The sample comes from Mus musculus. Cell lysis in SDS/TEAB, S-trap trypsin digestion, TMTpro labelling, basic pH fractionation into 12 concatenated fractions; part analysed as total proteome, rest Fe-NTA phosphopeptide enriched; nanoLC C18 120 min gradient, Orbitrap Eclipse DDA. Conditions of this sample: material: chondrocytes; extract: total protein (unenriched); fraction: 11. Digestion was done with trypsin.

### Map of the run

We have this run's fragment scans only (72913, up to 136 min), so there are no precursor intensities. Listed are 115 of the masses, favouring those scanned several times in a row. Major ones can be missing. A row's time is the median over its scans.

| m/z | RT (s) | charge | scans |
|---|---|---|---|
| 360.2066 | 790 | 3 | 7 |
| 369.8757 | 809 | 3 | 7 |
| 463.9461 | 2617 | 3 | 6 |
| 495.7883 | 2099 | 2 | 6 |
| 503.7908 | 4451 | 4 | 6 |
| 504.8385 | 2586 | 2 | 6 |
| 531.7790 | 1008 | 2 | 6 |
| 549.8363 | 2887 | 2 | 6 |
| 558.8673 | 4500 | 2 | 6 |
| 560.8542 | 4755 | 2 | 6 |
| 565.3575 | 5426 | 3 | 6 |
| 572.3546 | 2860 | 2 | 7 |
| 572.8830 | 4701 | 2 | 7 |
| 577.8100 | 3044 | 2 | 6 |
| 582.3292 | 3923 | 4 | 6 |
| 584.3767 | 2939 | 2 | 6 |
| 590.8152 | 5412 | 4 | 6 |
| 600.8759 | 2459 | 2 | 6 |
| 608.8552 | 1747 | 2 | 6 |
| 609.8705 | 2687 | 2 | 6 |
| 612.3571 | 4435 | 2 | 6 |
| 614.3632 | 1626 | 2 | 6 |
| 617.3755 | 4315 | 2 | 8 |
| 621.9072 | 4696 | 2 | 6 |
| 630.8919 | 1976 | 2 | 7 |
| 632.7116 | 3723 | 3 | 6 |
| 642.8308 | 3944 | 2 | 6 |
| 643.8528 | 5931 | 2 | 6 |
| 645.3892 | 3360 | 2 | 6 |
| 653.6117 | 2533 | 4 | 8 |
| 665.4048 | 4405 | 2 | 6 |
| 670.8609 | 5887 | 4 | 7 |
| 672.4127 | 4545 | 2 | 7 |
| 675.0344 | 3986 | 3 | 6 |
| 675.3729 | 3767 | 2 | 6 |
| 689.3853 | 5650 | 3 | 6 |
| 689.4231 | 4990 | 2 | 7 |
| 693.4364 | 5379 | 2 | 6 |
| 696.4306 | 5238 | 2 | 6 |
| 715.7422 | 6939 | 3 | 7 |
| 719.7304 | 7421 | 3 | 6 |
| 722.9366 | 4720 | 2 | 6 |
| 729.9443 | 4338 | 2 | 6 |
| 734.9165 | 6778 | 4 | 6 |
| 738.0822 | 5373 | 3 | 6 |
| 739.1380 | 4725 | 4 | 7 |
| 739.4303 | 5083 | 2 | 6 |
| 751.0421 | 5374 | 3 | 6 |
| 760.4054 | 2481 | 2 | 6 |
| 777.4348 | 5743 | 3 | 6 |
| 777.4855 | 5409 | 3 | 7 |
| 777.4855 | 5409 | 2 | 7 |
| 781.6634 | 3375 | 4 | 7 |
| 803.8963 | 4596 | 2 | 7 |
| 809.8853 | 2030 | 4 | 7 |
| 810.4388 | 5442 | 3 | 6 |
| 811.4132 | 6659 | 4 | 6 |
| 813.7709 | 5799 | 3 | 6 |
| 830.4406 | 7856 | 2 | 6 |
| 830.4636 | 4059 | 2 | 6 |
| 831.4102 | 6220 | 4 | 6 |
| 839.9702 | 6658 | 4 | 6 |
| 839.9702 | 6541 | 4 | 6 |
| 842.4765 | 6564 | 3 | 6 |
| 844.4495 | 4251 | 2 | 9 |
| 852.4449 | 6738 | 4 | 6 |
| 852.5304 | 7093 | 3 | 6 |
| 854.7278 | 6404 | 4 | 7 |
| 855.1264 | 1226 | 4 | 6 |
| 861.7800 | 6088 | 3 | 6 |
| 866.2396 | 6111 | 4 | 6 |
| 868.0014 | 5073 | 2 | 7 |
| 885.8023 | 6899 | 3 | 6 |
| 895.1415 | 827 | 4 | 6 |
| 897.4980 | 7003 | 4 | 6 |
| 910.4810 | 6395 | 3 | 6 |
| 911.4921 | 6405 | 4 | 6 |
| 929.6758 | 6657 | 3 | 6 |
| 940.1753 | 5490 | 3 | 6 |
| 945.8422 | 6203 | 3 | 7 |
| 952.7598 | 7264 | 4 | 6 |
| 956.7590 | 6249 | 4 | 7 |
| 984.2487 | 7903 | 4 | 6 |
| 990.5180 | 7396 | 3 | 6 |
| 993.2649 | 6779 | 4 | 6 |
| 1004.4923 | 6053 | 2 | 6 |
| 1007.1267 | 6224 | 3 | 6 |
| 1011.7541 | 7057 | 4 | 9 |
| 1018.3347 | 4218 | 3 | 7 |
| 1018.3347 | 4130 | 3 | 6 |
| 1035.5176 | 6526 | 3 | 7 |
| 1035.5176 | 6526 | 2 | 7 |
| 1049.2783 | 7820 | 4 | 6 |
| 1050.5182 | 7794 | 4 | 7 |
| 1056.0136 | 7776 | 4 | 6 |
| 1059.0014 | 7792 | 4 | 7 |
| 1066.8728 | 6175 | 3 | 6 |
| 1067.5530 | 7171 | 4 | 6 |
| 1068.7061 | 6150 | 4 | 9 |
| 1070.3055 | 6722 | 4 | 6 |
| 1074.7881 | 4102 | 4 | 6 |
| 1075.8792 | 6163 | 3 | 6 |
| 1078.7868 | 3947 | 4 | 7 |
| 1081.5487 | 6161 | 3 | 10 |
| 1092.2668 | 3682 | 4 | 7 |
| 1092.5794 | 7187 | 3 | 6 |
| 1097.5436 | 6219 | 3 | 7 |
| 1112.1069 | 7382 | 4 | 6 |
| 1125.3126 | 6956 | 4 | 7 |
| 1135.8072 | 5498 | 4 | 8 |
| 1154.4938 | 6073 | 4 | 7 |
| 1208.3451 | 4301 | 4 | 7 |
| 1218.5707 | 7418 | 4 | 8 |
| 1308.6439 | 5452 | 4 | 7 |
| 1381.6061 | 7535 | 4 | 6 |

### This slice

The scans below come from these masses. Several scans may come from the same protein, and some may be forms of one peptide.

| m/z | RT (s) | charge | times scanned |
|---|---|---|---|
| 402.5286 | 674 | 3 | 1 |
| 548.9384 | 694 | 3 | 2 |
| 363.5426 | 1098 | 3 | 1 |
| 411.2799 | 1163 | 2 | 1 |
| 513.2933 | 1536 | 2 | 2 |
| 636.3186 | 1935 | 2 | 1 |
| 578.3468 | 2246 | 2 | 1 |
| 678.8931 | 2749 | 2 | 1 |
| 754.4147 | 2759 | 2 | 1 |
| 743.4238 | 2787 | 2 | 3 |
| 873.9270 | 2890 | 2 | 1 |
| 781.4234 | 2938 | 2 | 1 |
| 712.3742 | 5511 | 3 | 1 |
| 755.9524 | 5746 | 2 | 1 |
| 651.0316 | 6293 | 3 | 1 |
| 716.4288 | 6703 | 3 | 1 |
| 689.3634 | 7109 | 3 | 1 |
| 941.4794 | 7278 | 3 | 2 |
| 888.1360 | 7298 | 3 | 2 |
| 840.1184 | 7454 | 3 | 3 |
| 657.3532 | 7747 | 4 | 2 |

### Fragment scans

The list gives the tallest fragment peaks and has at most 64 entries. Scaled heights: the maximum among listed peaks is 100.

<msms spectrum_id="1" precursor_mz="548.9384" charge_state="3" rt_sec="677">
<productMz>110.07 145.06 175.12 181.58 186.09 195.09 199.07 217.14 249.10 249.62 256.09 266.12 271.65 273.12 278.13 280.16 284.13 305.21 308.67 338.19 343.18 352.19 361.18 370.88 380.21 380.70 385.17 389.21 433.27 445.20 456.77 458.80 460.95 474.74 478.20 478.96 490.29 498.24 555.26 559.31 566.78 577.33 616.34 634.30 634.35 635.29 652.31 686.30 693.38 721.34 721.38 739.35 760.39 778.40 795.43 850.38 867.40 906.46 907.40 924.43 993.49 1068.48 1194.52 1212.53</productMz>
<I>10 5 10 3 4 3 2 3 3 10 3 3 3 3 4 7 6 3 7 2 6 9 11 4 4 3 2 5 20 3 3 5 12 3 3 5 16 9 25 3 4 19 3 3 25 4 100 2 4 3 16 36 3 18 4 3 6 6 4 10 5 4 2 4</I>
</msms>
Ranking:
#1 [+304.2071]-QGSGSGQSPGHGQ[+0.9840]R, very strong
Source protein: Hornerin (HRNR, Q86YZ3, Homo sapiens), a common contaminant
Fragment matches: 175.12 (y1), 361.18 (y3), 498.24 (y4), 249.62 (y4++), 555.26 (y5), 278.13 (y5++), 652.31 (y6), 739.35 (y7), 867.40 (y8), 924.43 (y9), 1068.48 (y11), 1212.53 (y13), 433.27 (b1), 490.29 (b2), 577.33 (b3), 634.35 (b4), 721.38 (b5), 778.40 (b6), 906.46 (b7), 993.49 (b8), 635.29 (y6-NH3), 721.34 (y7-H2O), 850.38 (y8-NH3), 907.40 (y9-NH3), 1194.52 (y13-H2O), 559.31 (b3-H2O), 616.34 (b4-H2O), 760.39 (b6-H2O), 634.30 (b11-NH3++), 693.38 (a5), 145.06 (int GS), 186.09 (int GQ), 195.09 (int GH), 273.12 (int SGQ), 478.20 (int PGHGQ[+0.9840]), 110.07 (imm(H)), 305.21 (intact tag)

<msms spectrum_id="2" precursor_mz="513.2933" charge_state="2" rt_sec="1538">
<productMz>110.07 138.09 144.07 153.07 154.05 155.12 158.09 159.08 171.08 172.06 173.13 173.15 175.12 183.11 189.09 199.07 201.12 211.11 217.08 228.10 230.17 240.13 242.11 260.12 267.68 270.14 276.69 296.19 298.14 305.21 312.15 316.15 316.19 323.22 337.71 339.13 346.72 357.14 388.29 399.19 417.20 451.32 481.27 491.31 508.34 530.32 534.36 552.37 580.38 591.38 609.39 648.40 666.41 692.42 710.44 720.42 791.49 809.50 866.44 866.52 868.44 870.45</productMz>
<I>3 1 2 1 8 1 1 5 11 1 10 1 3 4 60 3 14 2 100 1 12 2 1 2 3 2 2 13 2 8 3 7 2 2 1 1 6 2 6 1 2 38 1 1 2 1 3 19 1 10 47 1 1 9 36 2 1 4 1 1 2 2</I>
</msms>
Ranking:
#1 SEVTGTK[+304.2071], very strong
Source protein: WD repeat-containing protein 43 (Wdr43, Q6ZQL4)
Fragment matches: 451.32 (y1), 552.37 (y2), 609.39 (y3), 710.44 (y4), 809.50 (y5), 217.08 (b2), 316.15 (b3), 417.20 (b4), 534.36 (y2-H2O), 591.38 (y3-H2O), 692.42 (y4-H2O), 346.72 (y4-H2O++), 791.49 (y5-H2O), 199.07 (b2-H2O), 298.14 (b3-H2O), 399.19 (b4-H2O), 189.09 (a2), 159.08 (int TG), 173.13 (int VT-CO), 183.11 (int VT-H2O), 201.12 (int VT), 242.11 (int TGT-H2O), 260.12 (int TGT), 305.21 (intact tag)

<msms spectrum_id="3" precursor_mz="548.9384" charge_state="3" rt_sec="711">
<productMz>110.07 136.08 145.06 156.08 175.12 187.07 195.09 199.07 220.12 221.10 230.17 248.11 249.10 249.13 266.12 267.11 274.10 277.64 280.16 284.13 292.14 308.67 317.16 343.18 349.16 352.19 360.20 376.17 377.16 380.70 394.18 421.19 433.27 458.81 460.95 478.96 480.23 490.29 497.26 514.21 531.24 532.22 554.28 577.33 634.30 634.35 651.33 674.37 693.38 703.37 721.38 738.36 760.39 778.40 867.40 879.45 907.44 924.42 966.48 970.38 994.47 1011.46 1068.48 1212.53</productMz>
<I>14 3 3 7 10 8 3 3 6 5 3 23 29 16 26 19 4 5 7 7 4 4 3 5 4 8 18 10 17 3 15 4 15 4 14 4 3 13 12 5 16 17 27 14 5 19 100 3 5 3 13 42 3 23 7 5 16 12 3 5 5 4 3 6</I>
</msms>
The same precursor as scan 1. A modification may sit on another residue here, which would move the fragments between the two sites. Recurring here: that scan's b4, b5, b6, y1, y8, y9, y11 and y13.
Ranking:
#1 [+304.2071]-QGSGSGQ[+0.9840]SPGHGQR, very strong
Source protein: Hornerin (HRNR, Q86YZ3, Homo sapiens), a common contaminant
Fragment matches: 175.12 (y1), 360.20 (y3), 497.26 (y4), 249.13 (y4++), 554.28 (y5), 277.64 (y5++), 651.33 (y6), 738.36 (y7), 867.40 (y8), 924.42 (y9), 1011.46 (y10), 1068.48 (y11), 1212.53 (y13), 433.27 (b1), 490.29 (b2), 577.33 (b3), 634.35 (b4), 721.38 (b5), 778.40 (b6), 907.44 (b7), 994.47 (b8), 480.23 (y4-NH3), 634.30 (y6-NH3), 703.37 (b5-H2O), 760.39 (b6-H2O), 693.38 (a5), 879.45 (a7), 966.48 (a8), 145.06 (int GS), 187.07 (int GQ[+0.9840]), 195.09 (int GH), 274.10 (int SGQ[+0.9840]), 292.14 (int PGH), 349.16 (int PGHG), 110.07 (imm(H))

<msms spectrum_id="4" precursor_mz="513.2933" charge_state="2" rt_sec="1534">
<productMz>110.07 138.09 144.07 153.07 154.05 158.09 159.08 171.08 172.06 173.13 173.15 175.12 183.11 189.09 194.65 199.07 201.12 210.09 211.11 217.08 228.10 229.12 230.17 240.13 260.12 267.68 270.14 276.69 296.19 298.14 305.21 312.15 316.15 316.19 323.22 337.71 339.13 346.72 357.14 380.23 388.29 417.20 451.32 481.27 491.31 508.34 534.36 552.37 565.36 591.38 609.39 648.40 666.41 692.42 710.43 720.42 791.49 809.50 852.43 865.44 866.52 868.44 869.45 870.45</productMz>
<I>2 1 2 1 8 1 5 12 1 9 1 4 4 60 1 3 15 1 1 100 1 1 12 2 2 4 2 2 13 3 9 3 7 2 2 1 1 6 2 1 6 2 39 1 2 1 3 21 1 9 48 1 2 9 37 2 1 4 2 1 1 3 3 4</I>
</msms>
The same precursor as scan 2 and at about the same time. Shared peaks include scan 2's b2, b3, b4, y1, y2, y3, y4 and y5.
Ranking:
#1 SEVTGTK[+304.2071], very strong
Source protein: WD repeat-containing protein 43 (Wdr43, Q6ZQL4)
Fragment matches: 451.32 (y1), 552.37 (y2), 609.39 (y3), 710.43 (y4), 809.50 (y5), 217.08 (b2), 316.15 (b3), 417.20 (b4), 534.36 (y2-H2O), 591.38 (y3-H2O), 692.42 (y4-H2O), 346.72 (y4-H2O++), 791.49 (y5-H2O), 199.07 (b2-H2O), 298.14 (b3-H2O), 189.09 (a2), 159.08 (int TG), 173.13 (int VT-CO), 183.11 (int VT-H2O), 201.12 (int VT), 211.11 (int EV-H2O), 229.12 (int EV), 260.12 (int TGT), 305.21 (intact tag)

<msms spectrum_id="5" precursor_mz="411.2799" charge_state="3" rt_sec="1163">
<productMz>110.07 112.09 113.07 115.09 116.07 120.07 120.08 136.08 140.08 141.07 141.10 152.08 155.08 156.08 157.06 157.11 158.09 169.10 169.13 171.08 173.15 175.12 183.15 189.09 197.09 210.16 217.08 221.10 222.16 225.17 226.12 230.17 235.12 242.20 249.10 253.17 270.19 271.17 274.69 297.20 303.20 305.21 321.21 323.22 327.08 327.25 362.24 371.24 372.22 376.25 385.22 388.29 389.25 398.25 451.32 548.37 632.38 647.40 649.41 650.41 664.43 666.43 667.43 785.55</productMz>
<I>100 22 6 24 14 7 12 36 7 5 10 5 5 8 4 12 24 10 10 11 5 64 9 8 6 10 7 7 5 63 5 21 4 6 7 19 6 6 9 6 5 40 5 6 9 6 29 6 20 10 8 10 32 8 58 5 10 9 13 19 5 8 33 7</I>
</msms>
Ranking: unassigned

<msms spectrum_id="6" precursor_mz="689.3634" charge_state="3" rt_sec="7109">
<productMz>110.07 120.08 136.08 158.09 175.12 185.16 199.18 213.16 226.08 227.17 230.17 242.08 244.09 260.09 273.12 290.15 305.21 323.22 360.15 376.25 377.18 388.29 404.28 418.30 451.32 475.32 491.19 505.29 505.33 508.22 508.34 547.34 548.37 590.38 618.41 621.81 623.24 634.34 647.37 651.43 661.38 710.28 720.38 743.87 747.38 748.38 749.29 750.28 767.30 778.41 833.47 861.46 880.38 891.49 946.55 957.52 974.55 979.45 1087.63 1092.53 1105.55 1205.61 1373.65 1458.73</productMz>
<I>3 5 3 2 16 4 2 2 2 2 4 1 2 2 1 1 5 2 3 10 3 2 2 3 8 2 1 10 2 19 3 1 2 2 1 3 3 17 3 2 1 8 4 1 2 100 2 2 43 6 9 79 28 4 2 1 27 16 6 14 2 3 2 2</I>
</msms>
Ranking:
#1 [+304.2071]-AEENLLLVLGSDMSDR, very strong
Source protein: Conserved oligomeric Golgi complex subunit 4 (Cog4, Q8R1U1)
Fragment matches: 175.12 (y1), 290.15 (y2), 377.18 (y3), 508.22 (y4), 623.24 (y5), 710.28 (y6), 767.30 (y7), 880.38 (y8), 979.45 (y9), 1092.53 (y10), 1205.61 (y11), 376.25 (b1), 505.29 (b2), 634.34 (b3), 748.38 (b4), 861.46 (b5), 974.55 (b6), 1087.63 (b7), 158.09 (y1-NH3), 273.12 (y2-NH3), 360.15 (y3-NH3), 491.19 (y4-NH3), 749.29 (y7-H2O), 750.28 (y7-NH3), 957.52 (b6-NH3), 720.38 (a4), 833.47 (a5), 946.55 (a6), 185.16 (int LV-CO), 199.18 (int LL-CO), 213.16 (int LV), 226.08 (int EN-H2O), 227.17 (int LL), 242.08 (int GSD-H2O), 244.09 (int EN), 260.09 (int GSD), 305.21 (intact tag)

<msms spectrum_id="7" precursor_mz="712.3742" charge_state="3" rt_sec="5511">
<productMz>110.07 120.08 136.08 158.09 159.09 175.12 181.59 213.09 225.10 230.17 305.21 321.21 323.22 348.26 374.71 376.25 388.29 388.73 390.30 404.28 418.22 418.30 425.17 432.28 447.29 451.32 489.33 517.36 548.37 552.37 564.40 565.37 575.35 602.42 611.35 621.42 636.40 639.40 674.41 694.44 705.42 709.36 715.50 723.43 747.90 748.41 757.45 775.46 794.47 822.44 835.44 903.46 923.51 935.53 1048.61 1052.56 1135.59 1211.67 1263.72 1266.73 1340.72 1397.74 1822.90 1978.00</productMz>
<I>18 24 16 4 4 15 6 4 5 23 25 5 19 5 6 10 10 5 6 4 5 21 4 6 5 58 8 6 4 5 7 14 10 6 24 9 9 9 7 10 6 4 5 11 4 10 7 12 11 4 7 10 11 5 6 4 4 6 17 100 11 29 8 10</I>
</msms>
Ranking:
#1 [+304.2071]-LFASAEETFSHC[+57.0215]K[+304.2071], very strong
Source protein: Protein arginine N-methyltransferase 3 (Prmt3, Q922H1)
Fragment matches: 451.32 (y1), 611.35 (y2), 748.41 (y3), 374.71 (y3++), 835.44 (y4), 418.22 (y4++), 418.30 (b1), 565.37 (b2), 636.40 (b3), 723.43 (b4), 794.47 (b5), 923.51 (b6), 1052.56 (b7), 705.42 (b4-H2O), 1135.59 (b8-H2O), 390.30 (a1), 110.07 (imm(H)), 120.08 (imm(F)), 305.21 (intact tag)

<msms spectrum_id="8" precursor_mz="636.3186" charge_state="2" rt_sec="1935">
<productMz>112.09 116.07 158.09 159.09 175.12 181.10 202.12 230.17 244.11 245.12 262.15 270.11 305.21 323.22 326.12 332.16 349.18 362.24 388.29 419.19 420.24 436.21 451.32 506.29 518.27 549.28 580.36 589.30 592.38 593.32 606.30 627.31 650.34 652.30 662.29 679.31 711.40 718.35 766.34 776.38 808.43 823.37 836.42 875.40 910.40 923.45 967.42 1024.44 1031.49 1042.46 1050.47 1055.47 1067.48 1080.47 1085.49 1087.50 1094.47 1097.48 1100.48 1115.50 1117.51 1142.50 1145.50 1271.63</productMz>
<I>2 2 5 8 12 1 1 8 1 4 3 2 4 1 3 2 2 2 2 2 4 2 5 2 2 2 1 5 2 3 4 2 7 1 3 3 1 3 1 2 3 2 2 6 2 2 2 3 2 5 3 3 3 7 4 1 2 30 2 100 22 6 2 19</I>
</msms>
Ranking:
#1 [+304.2071]-GSGSGWSSSR, very strong
Source protein: Hornerin (HRNR, Q86YZ3, Homo sapiens), a common contaminant
Fragment matches: 175.12 (y1), 262.15 (y2), 349.18 (y3), 436.21 (y4), 679.31 (y6), 766.34 (y7), 823.37 (y8), 910.40 (y9), 362.24 (b1), 506.29 (b3), 593.32 (b4), 650.34 (b5), 836.42 (b6), 923.45 (b7), 158.09 (y1-NH3), 245.12 (y2-NH3), 332.16 (y3-NH3), 419.19 (y4-NH3), 662.29 (y6-NH3), 808.43 (a6), 627.31 (p-H2O++), 1271.63 (p), 112.09 (imm(R-NH3)), 159.09 (imm(W)), 305.21 (intact tag)

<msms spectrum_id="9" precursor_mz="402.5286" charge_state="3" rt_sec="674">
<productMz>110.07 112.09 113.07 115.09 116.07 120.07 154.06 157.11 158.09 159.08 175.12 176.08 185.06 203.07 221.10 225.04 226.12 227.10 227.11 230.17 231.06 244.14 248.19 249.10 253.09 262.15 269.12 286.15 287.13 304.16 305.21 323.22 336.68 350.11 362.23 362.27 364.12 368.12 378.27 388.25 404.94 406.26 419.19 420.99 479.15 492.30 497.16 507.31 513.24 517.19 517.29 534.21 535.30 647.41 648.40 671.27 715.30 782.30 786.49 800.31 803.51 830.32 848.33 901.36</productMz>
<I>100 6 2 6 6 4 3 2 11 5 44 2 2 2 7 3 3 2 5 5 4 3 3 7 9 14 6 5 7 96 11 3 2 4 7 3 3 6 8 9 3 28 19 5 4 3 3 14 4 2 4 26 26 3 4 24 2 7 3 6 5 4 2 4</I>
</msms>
Ranking:
#1 [+304.2071]-TEHDDER, very strong
Source protein: Semaphorin-3E (Sema3e, P70275)
Fragment matches: 175.12 (y1), 304.16 (y2), 419.19 (y3), 534.21 (y4), 671.27 (y5), 800.31 (y6), 406.26 (b1), 535.30 (b2), 336.68 (b3++), 157.11 (y1-H2O), 158.09 (y1-NH3), 286.15 (y2-H2O), 287.13 (y2-NH3), 517.19 (y4-NH3), 782.30 (y6-H2O), 517.29 (b2-H2O), 378.27 (a1), 507.31 (a2), 203.07 (int DD-CO), 231.06 (int DD), 253.09 (int HD), 368.12 (int HDD), 497.16 (int EHDD), 110.07 (imm(H)), 112.09 (imm(R-NH3)), 305.21 (intact tag)

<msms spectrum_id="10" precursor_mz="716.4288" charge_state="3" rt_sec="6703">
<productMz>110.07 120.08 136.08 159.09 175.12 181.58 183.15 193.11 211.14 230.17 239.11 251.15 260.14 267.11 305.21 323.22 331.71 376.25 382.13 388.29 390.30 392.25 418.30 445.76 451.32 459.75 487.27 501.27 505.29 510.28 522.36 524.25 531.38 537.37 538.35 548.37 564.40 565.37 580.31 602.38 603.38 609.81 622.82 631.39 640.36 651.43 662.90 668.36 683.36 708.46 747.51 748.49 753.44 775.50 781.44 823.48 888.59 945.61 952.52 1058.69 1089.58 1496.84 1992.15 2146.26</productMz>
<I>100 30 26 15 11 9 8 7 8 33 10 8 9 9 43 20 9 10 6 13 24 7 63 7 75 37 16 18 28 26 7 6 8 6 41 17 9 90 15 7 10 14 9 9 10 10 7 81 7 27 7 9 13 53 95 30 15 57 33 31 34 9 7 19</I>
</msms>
Ranking:
#1 [+304.2071]-IFPLLGLHEDGLSK[+304.2071], very strong
Source protein: Conserved oligomeric Golgi complex subunit 4 (Cog4, Q8R1U1)
Fragment matches: 451.32 (y1), 538.35 (y2), 651.43 (y3), 708.46 (y4), 823.48 (y5), 952.52 (y6), 1089.58 (y7), 418.30 (b1), 565.37 (b2), 775.50 (b4), 888.59 (b5), 945.61 (b6), 1058.69 (b7), 662.90 (b9++), 1496.84 (b11), 390.30 (a1), 537.37 (a2), 747.51 (a4), 183.15 (int PL-CO), 211.14 (int PL), 239.11 (int HE-CO), 251.15 (int LH), 267.11 (int HE), 382.13 (int HED), 631.39 (int PLLGLH), 110.07 (imm(H)), 120.08 (imm(F)), 305.21 (intact tag)

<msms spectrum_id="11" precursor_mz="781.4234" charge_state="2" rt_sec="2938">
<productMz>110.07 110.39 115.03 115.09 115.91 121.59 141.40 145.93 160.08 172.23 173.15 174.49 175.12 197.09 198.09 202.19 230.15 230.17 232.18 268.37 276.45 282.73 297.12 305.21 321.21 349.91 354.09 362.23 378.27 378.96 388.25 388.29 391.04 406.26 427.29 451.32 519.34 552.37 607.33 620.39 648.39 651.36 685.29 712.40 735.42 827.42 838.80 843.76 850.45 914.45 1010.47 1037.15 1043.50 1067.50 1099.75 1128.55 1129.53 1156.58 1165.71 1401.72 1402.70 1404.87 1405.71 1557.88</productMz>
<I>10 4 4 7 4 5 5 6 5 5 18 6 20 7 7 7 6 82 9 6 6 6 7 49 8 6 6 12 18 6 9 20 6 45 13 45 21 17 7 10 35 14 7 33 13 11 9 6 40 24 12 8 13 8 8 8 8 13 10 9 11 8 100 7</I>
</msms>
Ranking:
#1 [+304.2071]-TLESDC[+57.0215]TK[+304.2071], very strong
Source protein: Conserved oligomeric Golgi complex subunit 4 (Cog4, Q8R1U1)
Fragment matches: 451.32 (y1), 552.37 (y2), 712.40 (y3), 827.42 (y4), 914.45 (y5), 1043.50 (y6), 1156.58 (y7), 406.26 (b1), 519.34 (b2), 648.39 (b3), 735.42 (b4), 850.45 (b5), 1010.47 (b6), 378.27 (a1), 620.39 (a3), 305.21 (intact tag)

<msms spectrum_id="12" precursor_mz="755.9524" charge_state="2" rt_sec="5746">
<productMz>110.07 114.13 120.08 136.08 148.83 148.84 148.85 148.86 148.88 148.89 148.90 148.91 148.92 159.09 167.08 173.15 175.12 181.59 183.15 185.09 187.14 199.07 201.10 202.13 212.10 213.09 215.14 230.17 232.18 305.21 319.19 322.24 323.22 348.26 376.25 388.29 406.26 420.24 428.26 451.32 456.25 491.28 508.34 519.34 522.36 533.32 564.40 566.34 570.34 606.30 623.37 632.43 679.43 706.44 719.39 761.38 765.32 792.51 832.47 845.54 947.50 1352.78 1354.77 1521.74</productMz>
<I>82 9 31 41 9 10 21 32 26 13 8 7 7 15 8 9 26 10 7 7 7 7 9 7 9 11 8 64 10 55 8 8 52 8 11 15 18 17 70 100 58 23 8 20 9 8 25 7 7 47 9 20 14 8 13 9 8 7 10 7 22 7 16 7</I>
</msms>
Ranking:
#1 [+304.2071]-ADDILDLK[+304.2071], very strong
Source protein: Conserved oligomeric Golgi complex subunit 4 (Cog4, Q8R1U1)
Fragment matches: 451.32 (y1), 564.40 (y2), 679.43 (y3), 792.51 (y4), 376.25 (b1), 491.28 (b2), 606.30 (b3), 719.39 (b4), 832.47 (b5), 947.50 (b6), 348.26 (a1), 305.21 (intact tag)

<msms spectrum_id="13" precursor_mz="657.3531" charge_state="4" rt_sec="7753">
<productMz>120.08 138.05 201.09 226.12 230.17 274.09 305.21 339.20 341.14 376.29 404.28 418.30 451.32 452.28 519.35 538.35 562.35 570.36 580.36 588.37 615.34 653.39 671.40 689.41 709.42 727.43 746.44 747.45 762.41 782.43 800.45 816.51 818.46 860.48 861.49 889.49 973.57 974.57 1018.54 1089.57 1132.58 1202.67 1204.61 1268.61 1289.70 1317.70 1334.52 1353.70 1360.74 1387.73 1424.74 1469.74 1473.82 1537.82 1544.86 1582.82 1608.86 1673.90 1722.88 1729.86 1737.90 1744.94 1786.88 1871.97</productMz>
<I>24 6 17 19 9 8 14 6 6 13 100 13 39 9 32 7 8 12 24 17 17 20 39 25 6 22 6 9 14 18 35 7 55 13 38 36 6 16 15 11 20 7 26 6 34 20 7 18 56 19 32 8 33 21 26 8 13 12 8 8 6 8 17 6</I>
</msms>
Ranking: no peptide assigned

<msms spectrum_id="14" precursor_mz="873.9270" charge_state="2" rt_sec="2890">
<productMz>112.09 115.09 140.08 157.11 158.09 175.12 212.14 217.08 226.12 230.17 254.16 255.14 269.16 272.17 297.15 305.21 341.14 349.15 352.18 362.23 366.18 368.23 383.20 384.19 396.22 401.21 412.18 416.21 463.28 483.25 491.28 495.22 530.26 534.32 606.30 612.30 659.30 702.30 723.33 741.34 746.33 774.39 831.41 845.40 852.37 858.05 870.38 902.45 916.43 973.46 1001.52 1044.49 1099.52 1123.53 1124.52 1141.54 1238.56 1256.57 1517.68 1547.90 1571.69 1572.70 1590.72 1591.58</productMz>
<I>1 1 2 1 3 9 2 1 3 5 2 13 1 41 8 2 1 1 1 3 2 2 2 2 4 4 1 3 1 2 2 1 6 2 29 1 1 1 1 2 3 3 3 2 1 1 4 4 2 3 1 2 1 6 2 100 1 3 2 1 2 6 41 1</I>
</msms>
Ranking:
#1 [+304.2071]-GEDPAGAVSEEEPR, very strong
Source protein: R3H and coiled-coil domain-containing protein 1 (R3hcc1, Q8BSI6)
Fragment matches: 175.12 (y1), 272.17 (y2), 401.21 (y3), 530.26 (y4), 659.30 (y5), 746.33 (y6), 845.40 (y7), 916.43 (y8), 973.46 (y9), 1044.49 (y10), 1141.54 (y11), 1256.57 (y12), 362.23 (b1), 491.28 (b2), 606.30 (b3), 774.39 (b5), 831.41 (b6), 902.45 (b7), 1001.52 (b8), 157.11 (y1-H2O), 158.09 (y1-NH3), 254.16 (y2-H2O), 255.14 (y2-NH3), 383.20 (y3-H2O), 384.19 (y3-NH3), 1123.53 (y11-H2O), 1124.52 (y11-NH3), 1238.56 (y12-H2O), 463.28 (a2), 217.08 (int SE), 226.12 (int PAG), 297.15 (int PAGA), 341.14 (int DPAG), 396.22 (int PAGAV), 483.25 (int PAGAVS), 112.09 (imm(R-NH3)), 305.21 (intact tag)

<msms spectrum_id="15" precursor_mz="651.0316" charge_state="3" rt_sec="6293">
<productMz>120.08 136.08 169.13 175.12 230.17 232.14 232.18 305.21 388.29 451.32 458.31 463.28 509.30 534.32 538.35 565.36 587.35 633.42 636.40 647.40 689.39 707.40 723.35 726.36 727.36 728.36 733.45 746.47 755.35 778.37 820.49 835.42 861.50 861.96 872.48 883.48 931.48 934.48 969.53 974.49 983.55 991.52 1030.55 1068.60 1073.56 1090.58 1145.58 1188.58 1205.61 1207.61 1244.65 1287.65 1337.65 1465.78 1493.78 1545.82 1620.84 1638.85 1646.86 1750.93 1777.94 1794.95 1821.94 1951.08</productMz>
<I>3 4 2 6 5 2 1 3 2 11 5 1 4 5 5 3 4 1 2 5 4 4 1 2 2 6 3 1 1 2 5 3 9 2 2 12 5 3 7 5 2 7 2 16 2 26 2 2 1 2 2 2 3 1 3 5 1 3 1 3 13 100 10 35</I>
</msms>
Ranking:
#1 [+304.2071]-TGAIVDVPVGEELLGR plus a sodium ion in place of a proton (+21.982 Da), site not determined, strong
Source protein: ATP synthase F(1) complex subunit alpha, mitochondrial (Atp5f1a, Q03265)
Fragment matches: 175.12 (y1), 232.14 (y2), 458.31 (y4), 587.35 (y5), 872.48 (y8), 969.53 (y9), 1068.60 (y10), 1205.61 (y11), 1545.82 (y15), 463.28 (b2), 534.32 (b3), 647.40 (b4), 746.47 (b5), 883.48 (b6), 1493.78 (b12), 1188.58 (y11-NH3), 1287.65 (y12-NH3), 1465.78 (a12), 1951.08 (p), 305.21 (intact tag)

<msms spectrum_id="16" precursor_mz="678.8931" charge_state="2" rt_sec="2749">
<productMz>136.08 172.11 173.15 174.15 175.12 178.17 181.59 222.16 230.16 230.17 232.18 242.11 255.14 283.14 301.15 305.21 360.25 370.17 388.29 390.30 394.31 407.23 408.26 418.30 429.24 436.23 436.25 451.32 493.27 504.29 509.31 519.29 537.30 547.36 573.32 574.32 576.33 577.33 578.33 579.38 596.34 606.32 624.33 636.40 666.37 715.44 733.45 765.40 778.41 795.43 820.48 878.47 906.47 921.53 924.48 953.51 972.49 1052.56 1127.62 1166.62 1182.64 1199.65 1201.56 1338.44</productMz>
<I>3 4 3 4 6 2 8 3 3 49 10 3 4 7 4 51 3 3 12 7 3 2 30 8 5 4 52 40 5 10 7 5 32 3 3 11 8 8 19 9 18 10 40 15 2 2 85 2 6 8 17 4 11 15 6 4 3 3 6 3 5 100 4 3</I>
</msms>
Ranking:
#1 [+304.2071]-MTSPGQK[+304.2071], very strong
Source protein: WD repeat-containing protein 43 (Wdr43, Q6ZQL4)
Fragment matches: 451.32 (y1), 579.38 (y2), 636.40 (y3), 733.45 (y4), 820.48 (y5), 921.53 (y6), 436.25 (b1), 537.30 (b2), 624.33 (b3), 778.41 (b5), 906.47 (b6), 715.44 (y4-H2O), 519.29 (b2-H2O), 606.32 (b3-H2O), 408.26 (a1), 509.31 (a2), 596.34 (a3), 878.47 (a6), 242.11 (int SPG), 283.14 (int PGQ), 370.17 (int SPGQ), 305.21 (intact tag)

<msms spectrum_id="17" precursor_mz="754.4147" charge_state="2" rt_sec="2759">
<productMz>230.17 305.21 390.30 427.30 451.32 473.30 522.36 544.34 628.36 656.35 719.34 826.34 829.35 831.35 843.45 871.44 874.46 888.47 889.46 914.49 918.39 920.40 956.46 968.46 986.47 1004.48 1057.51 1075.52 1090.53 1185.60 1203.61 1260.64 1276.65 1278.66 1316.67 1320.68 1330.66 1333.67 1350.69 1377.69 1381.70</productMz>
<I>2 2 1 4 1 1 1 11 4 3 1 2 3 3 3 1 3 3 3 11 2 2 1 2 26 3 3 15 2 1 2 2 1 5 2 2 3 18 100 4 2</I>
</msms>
Ranking:
#1 [+304.2071]-ISEQSDAK[+304.2071] with a sodium ion in place of a proton (+21.982 Da); the site is not settled, strong
Source protein: ATP synthase F(1) complex subunit alpha, mitochondrial (Atp5f1a, Q03265)
Fragment matches: 451.32 (y1), 522.36 (y2), 874.46 (y5), 1090.53 (y7), 986.47 (b6), 1057.51 (b7), 968.46 (b6-H2O), 390.30 (a1), 305.21 (intact tag)

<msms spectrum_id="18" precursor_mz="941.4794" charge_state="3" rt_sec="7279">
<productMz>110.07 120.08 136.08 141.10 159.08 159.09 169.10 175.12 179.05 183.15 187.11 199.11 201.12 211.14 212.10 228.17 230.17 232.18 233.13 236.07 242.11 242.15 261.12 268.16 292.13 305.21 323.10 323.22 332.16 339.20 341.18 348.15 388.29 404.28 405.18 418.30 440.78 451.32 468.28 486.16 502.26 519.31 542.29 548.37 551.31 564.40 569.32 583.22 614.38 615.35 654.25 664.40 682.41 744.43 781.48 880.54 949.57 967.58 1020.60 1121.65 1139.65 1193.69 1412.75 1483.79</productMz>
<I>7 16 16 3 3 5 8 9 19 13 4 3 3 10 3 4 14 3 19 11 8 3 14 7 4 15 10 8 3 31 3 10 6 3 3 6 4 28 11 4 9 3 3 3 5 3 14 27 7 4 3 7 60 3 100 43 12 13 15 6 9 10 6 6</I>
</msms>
Ranking:
#1 [+304.2071]-YTIVVSATASDAAPLQYLAPYSGC[+57.0215], very strong
Source protein: ATP synthase F(1) complex subunit alpha, mitochondrial (Atp5f1a, Q03265)
Fragment matches: 179.05 (y1), 236.07 (y2), 323.10 (y3), 486.16 (y4), 583.22 (y5), 654.25 (y6), 468.28 (b1), 569.32 (b2), 682.41 (b3), 781.48 (b4), 880.54 (b5), 967.58 (b6), 1139.65 (b8), 1412.75 (b11), 1483.79 (b12), 551.31 (b2-H2O), 664.40 (b3-H2O), 949.57 (b6-H2O), 1020.60 (b7-H2O), 1121.65 (b8-H2O), 141.10 (int AP-CO), 159.08 (int SA), 169.10 (int AP), 183.15 (int PL-CO), 187.11 (int VS), 211.14 (int PL), 233.13 (int PY-CO), 242.15 (int LQ), 261.12 (int PY), 292.13 (int QY), 332.16 (int APY), 339.20 (int PLQ), 348.15 (int PYS), 405.18 (int PYSG), 502.26 (int PLQY), 615.35 (int PLQYL), 136.08 (imm(Y)), 305.21 (intact tag)

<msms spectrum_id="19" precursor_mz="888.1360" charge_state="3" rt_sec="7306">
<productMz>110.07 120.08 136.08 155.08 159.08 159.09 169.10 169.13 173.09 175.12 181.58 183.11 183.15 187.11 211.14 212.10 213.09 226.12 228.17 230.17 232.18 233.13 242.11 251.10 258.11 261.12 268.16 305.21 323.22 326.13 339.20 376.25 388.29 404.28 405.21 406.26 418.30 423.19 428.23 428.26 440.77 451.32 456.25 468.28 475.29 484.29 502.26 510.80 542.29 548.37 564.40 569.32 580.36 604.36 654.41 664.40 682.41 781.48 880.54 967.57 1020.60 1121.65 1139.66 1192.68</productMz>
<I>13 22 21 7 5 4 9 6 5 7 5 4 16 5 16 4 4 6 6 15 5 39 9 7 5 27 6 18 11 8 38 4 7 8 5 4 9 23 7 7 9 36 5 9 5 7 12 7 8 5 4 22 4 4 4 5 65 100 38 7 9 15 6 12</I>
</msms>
Compared with scan 18, this peptide measures about 160.03 Da lighter. The peaks in common include that scan's b1, b2, b3, b4, b5, b6 and b8. Shifted by that mass: scan 18's y4 to 326.13 (y3 here), y5 to 423.19 (y4 here).
Ranking:
#1 [+304.2071]-YTIVVSATASDAAPLQYLAPYSG, strong
Source protein: ATP synthase F(1) complex subunit alpha, mitochondrial (Atp5f1a, Q03265)
Fragment matches: 326.13 (y3), 423.19 (y4), 468.28 (b1), 569.32 (b2), 682.41 (b3), 781.48 (b4), 880.54 (b5), 967.57 (b6), 1139.66 (b8), 664.40 (b3-H2O), 1020.60 (b7-H2O), 1121.65 (b8-H2O), 1192.68 (b9-H2O), 654.41 (a3), 155.08 (int AT-H2O), 159.08 (int SA), 169.10 (int AP), 173.09 (int AT), 183.15 (int PL-CO), 187.11 (int VS), 211.14 (int PL), 233.13 (int PY-CO), 251.10 (int YS), 258.11 (int DAA), 261.12 (int PY), 339.20 (int PLQ), 405.21 (int LQY), 502.26 (int PLQY), 136.08 (imm(Y)), 305.21 (intact tag)

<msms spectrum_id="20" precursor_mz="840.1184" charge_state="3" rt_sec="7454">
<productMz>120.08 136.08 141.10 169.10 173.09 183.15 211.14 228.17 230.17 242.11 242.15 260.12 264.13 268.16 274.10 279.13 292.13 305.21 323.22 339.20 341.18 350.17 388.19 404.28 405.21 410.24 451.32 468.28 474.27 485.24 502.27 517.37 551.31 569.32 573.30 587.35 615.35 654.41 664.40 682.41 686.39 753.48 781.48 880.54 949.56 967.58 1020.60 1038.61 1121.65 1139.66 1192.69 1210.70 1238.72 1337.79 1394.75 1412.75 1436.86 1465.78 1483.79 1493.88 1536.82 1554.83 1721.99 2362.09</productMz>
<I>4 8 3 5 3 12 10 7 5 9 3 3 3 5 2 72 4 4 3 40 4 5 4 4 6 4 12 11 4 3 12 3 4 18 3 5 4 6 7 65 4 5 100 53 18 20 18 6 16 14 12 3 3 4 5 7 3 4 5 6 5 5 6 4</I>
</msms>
Compared with scan 19, this peptide measures about 144.05 Da lighter. Shared peaks include that scan's b1, b2, b3, b4, b5, b6 and b8. Shifted by that mass: that scan's y4 to 279.13 (y2 here).
Ranking:
#1 [+304.2071]-YTIVVSATASDAAPLQYLAPY, very strong
Source protein: ATP synthase F(1) complex subunit alpha, mitochondrial (Atp5f1a, Q03265)
Fragment matches: 279.13 (y2), 350.17 (y3), 468.28 (b1), 569.32 (b2), 682.41 (b3), 781.48 (b4), 880.54 (b5), 967.58 (b6), 1038.61 (b7), 1139.66 (b8), 1210.70 (b9), 1412.75 (b11), 1483.79 (b12), 1554.83 (b13), 551.31 (b2-H2O), 664.40 (b3-H2O), 949.56 (b6-H2O), 1020.60 (b7-H2O), 1121.65 (b8-H2O), 1192.69 (b9-H2O), 1394.75 (b11-H2O), 1465.78 (b12-H2O), 1536.82 (b13-H2O), 654.41 (a3), 753.48 (a4), 141.10 (int AP-CO), 169.10 (int AP), 173.09 (int AT), 183.15 (int PL-CO), 211.14 (int PL), 242.11 (int SAT-H2O), 242.15 (int LQ), 260.12 (int SAT), 264.13 (int QY-CO), 274.10 (int ASD), 292.13 (int QY), 339.20 (int PLQ), 405.21 (int LQY), 410.24 (int APLQ), 502.27 (int PLQY), 615.35 (int PLQYL), 686.39 (int PLQYLA), 136.08 (imm(Y)), 305.21 (intact tag)

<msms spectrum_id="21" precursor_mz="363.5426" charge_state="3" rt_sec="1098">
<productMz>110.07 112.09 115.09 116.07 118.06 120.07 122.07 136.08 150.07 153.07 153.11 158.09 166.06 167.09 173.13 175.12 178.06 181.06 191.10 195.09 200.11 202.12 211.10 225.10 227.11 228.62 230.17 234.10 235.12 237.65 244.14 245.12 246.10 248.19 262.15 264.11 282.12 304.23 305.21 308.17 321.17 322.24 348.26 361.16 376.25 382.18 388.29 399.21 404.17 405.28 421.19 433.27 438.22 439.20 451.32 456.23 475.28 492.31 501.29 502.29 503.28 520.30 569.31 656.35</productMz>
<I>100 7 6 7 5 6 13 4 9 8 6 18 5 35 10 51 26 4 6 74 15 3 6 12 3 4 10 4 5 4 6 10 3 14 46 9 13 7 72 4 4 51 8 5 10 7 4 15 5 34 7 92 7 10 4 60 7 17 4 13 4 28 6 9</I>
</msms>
Ranking:
#1 [+304.2071]-QSLGHSR, very strong
Source protein: Hornerin (HRNR, Q86YZ3, Homo sapiens), a common contaminant
Fragment matches: 175.12 (y1), 262.15 (y2), 399.21 (y3), 200.11 (y3++), 456.23 (y4), 228.62 (y4++), 569.31 (y5), 656.35 (y6), 433.27 (b1), 520.30 (b2), 158.09 (y1-NH3), 244.14 (y2-H2O), 245.12 (y2-NH3), 382.18 (y3-NH3), 191.10 (y3-H2O++), 438.22 (y4-H2O), 439.20 (y4-NH3), 502.29 (b2-H2O), 503.28 (b2-NH3), 405.28 (a1), 492.31 (a2), 167.09 (int GH-CO), 195.09 (int GH), 225.10 (int HS), 264.11 (int GHS-H2O), 282.12 (int GHS), 308.17 (int LGH), 110.07 (imm(H)), 112.09 (imm(R-NH3)), 305.21 (intact tag)

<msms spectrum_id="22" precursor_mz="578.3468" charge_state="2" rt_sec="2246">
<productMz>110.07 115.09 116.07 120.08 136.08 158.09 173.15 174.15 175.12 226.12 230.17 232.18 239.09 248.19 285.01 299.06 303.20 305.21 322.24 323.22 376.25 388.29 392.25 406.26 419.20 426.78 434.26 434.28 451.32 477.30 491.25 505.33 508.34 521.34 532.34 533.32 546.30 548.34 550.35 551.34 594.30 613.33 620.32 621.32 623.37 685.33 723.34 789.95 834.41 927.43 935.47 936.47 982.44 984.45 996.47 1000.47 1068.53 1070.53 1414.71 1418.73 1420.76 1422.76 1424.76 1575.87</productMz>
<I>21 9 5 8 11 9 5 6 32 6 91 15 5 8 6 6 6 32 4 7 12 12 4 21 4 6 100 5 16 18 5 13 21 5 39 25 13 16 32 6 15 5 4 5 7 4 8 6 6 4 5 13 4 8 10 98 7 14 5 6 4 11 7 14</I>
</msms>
Ranking: not identified

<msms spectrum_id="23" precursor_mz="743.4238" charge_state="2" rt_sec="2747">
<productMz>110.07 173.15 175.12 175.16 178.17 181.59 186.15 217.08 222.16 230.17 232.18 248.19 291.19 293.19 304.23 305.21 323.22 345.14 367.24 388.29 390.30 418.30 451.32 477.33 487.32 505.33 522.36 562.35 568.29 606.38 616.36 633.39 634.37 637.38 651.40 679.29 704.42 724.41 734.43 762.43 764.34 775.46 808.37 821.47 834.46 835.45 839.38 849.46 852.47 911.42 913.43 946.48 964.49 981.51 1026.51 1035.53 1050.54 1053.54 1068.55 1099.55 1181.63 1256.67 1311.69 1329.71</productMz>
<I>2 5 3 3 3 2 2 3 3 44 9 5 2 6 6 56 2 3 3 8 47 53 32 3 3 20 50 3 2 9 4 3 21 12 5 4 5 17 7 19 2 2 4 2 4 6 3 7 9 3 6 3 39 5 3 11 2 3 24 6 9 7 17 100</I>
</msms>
Against scan 17, the neutral mass is about 21.98 Da lighter. The peaks in common include scan 17's y1 and y2. Shifted by that mass: scan 17's b6 to 964.49, b7 to 1035.53, y5 to 852.47, y7 to 1068.55.
Ranking:
#1 [+304.2071]-ISEQSDAK[+304.2071], very strong
Source protein: ATP synthase F(1) complex subunit alpha, mitochondrial (Atp5f1a, Q03265)
Fragment matches: 451.32 (y1), 522.36 (y2), 637.38 (y3), 724.41 (y4), 852.47 (y5), 981.51 (y6), 1068.55 (y7), 418.30 (b1), 505.33 (b2), 634.37 (b3), 762.43 (b4), 849.46 (b5), 964.49 (b6), 1035.53 (b7), 834.46 (y5-H2O), 835.45 (y5-NH3), 1050.54 (y7-H2O), 487.32 (b2-H2O), 616.36 (b3-H2O), 946.48 (b6-H2O), 390.30 (a1), 477.33 (a2), 606.38 (a3), 734.43 (a4), 821.47 (a5), 217.08 (int SE), 345.14 (int SEQ), 305.21 (intact tag)

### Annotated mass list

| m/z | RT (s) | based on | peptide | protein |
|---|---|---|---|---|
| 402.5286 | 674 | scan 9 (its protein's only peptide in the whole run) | [+304.2071]-TEHDDER | Sema3e (rests on one peptide) |
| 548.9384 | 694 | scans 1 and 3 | [+304.2071]-QGSGSGQ[+0.9840]SPGHGQR | HRNR of Homo sapiens, a contaminant |
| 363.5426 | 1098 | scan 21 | [+304.2071]-QSLGHSR | HRNR of Homo sapiens, a contaminant |
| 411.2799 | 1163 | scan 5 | not assigned | - |
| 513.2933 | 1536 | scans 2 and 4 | SEVTGTK[+304.2071] | Wdr43 |
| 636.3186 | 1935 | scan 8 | [+304.2071]-GSGSGWSSSR | HRNR of Homo sapiens, a contaminant |
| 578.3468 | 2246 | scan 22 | not assigned | - |
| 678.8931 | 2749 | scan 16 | [+304.2071]-MTSPGQK[+304.2071] | Wdr43 |
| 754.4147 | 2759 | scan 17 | [+304.2071]-ISEQSDAK[+304.2071] with a sodium ion in place of a proton (+21.982 Da); the site is not settled | Atp5f1a |
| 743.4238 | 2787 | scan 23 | [+304.2071]-ISEQSDAK[+304.2071] | Atp5f1a |
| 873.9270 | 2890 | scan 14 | [+304.2071]-GEDPAGAVSEEEPR | R3hcc1 |
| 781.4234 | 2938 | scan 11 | [+304.2071]-TLESDC[+57.0215]TK[+304.2071] | Cog4 |
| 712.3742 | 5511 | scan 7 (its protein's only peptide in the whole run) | [+304.2071]-LFASAEETFSHC[+57.0215]K[+304.2071] | Prmt3 (rests on one peptide) |
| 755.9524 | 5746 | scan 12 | [+304.2071]-ADDILDLK[+304.2071] | Cog4 |
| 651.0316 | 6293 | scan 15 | [+304.2071]-TGAIVDVPVGEELLGR with a sodium ion in place of a proton (+21.982 Da) (unlocalised) | Atp5f1a |
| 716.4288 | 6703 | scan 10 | [+304.2071]-IFPLLGLHEDGLSK[+304.2071] | Cog4 |
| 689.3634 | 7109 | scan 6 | [+304.2071]-AEENLLLVLGSDMSDR | Cog4 |
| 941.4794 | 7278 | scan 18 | [+304.2071]-YTIVVSATASDAAPLQYLAPYSGC[+57.0215] | Atp5f1a |
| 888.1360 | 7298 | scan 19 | [+304.2071]-YTIVVSATASDAAPLQYLAPYSG | Atp5f1a |
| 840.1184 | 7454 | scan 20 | [+304.2071]-YTIVVSATASDAAPLQYLAPY | Atp5f1a |
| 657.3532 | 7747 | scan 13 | not assigned | - |

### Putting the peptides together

- Scans 1, 3, 8 and 21: 3 peptides of Hornerin (HRNR, Q86YZ3, Homo sapiens), a common contaminant. These scans cover residues 526-532, 1118-1131 and 1498-1507 of its 2850 residues.
- Scans 2, 4 and 16: 2 peptides of WD repeat-containing protein 43 (Wdr43, Q6ZQL4). These scans cover residues 85-91 and 586-592 of its 677 residues.
- Scans 6, 10, 11 and 12: 4 peptides of Conserved oligomeric Golgi complex subunit 4 (Cog4, Q8R1U1). These scans cover residues 129-136, 221-234, 247-262 and 564-571 of its 785 residues.
- Scans 15, 17, 18, 19, 20 and 23: 5 peptides of ATP synthase F(1) complex subunit alpha, mitochondrial (Atp5f1a, Q03265). These scans cover residues 134-149, 271-294 and 532-539 of its 553 residues.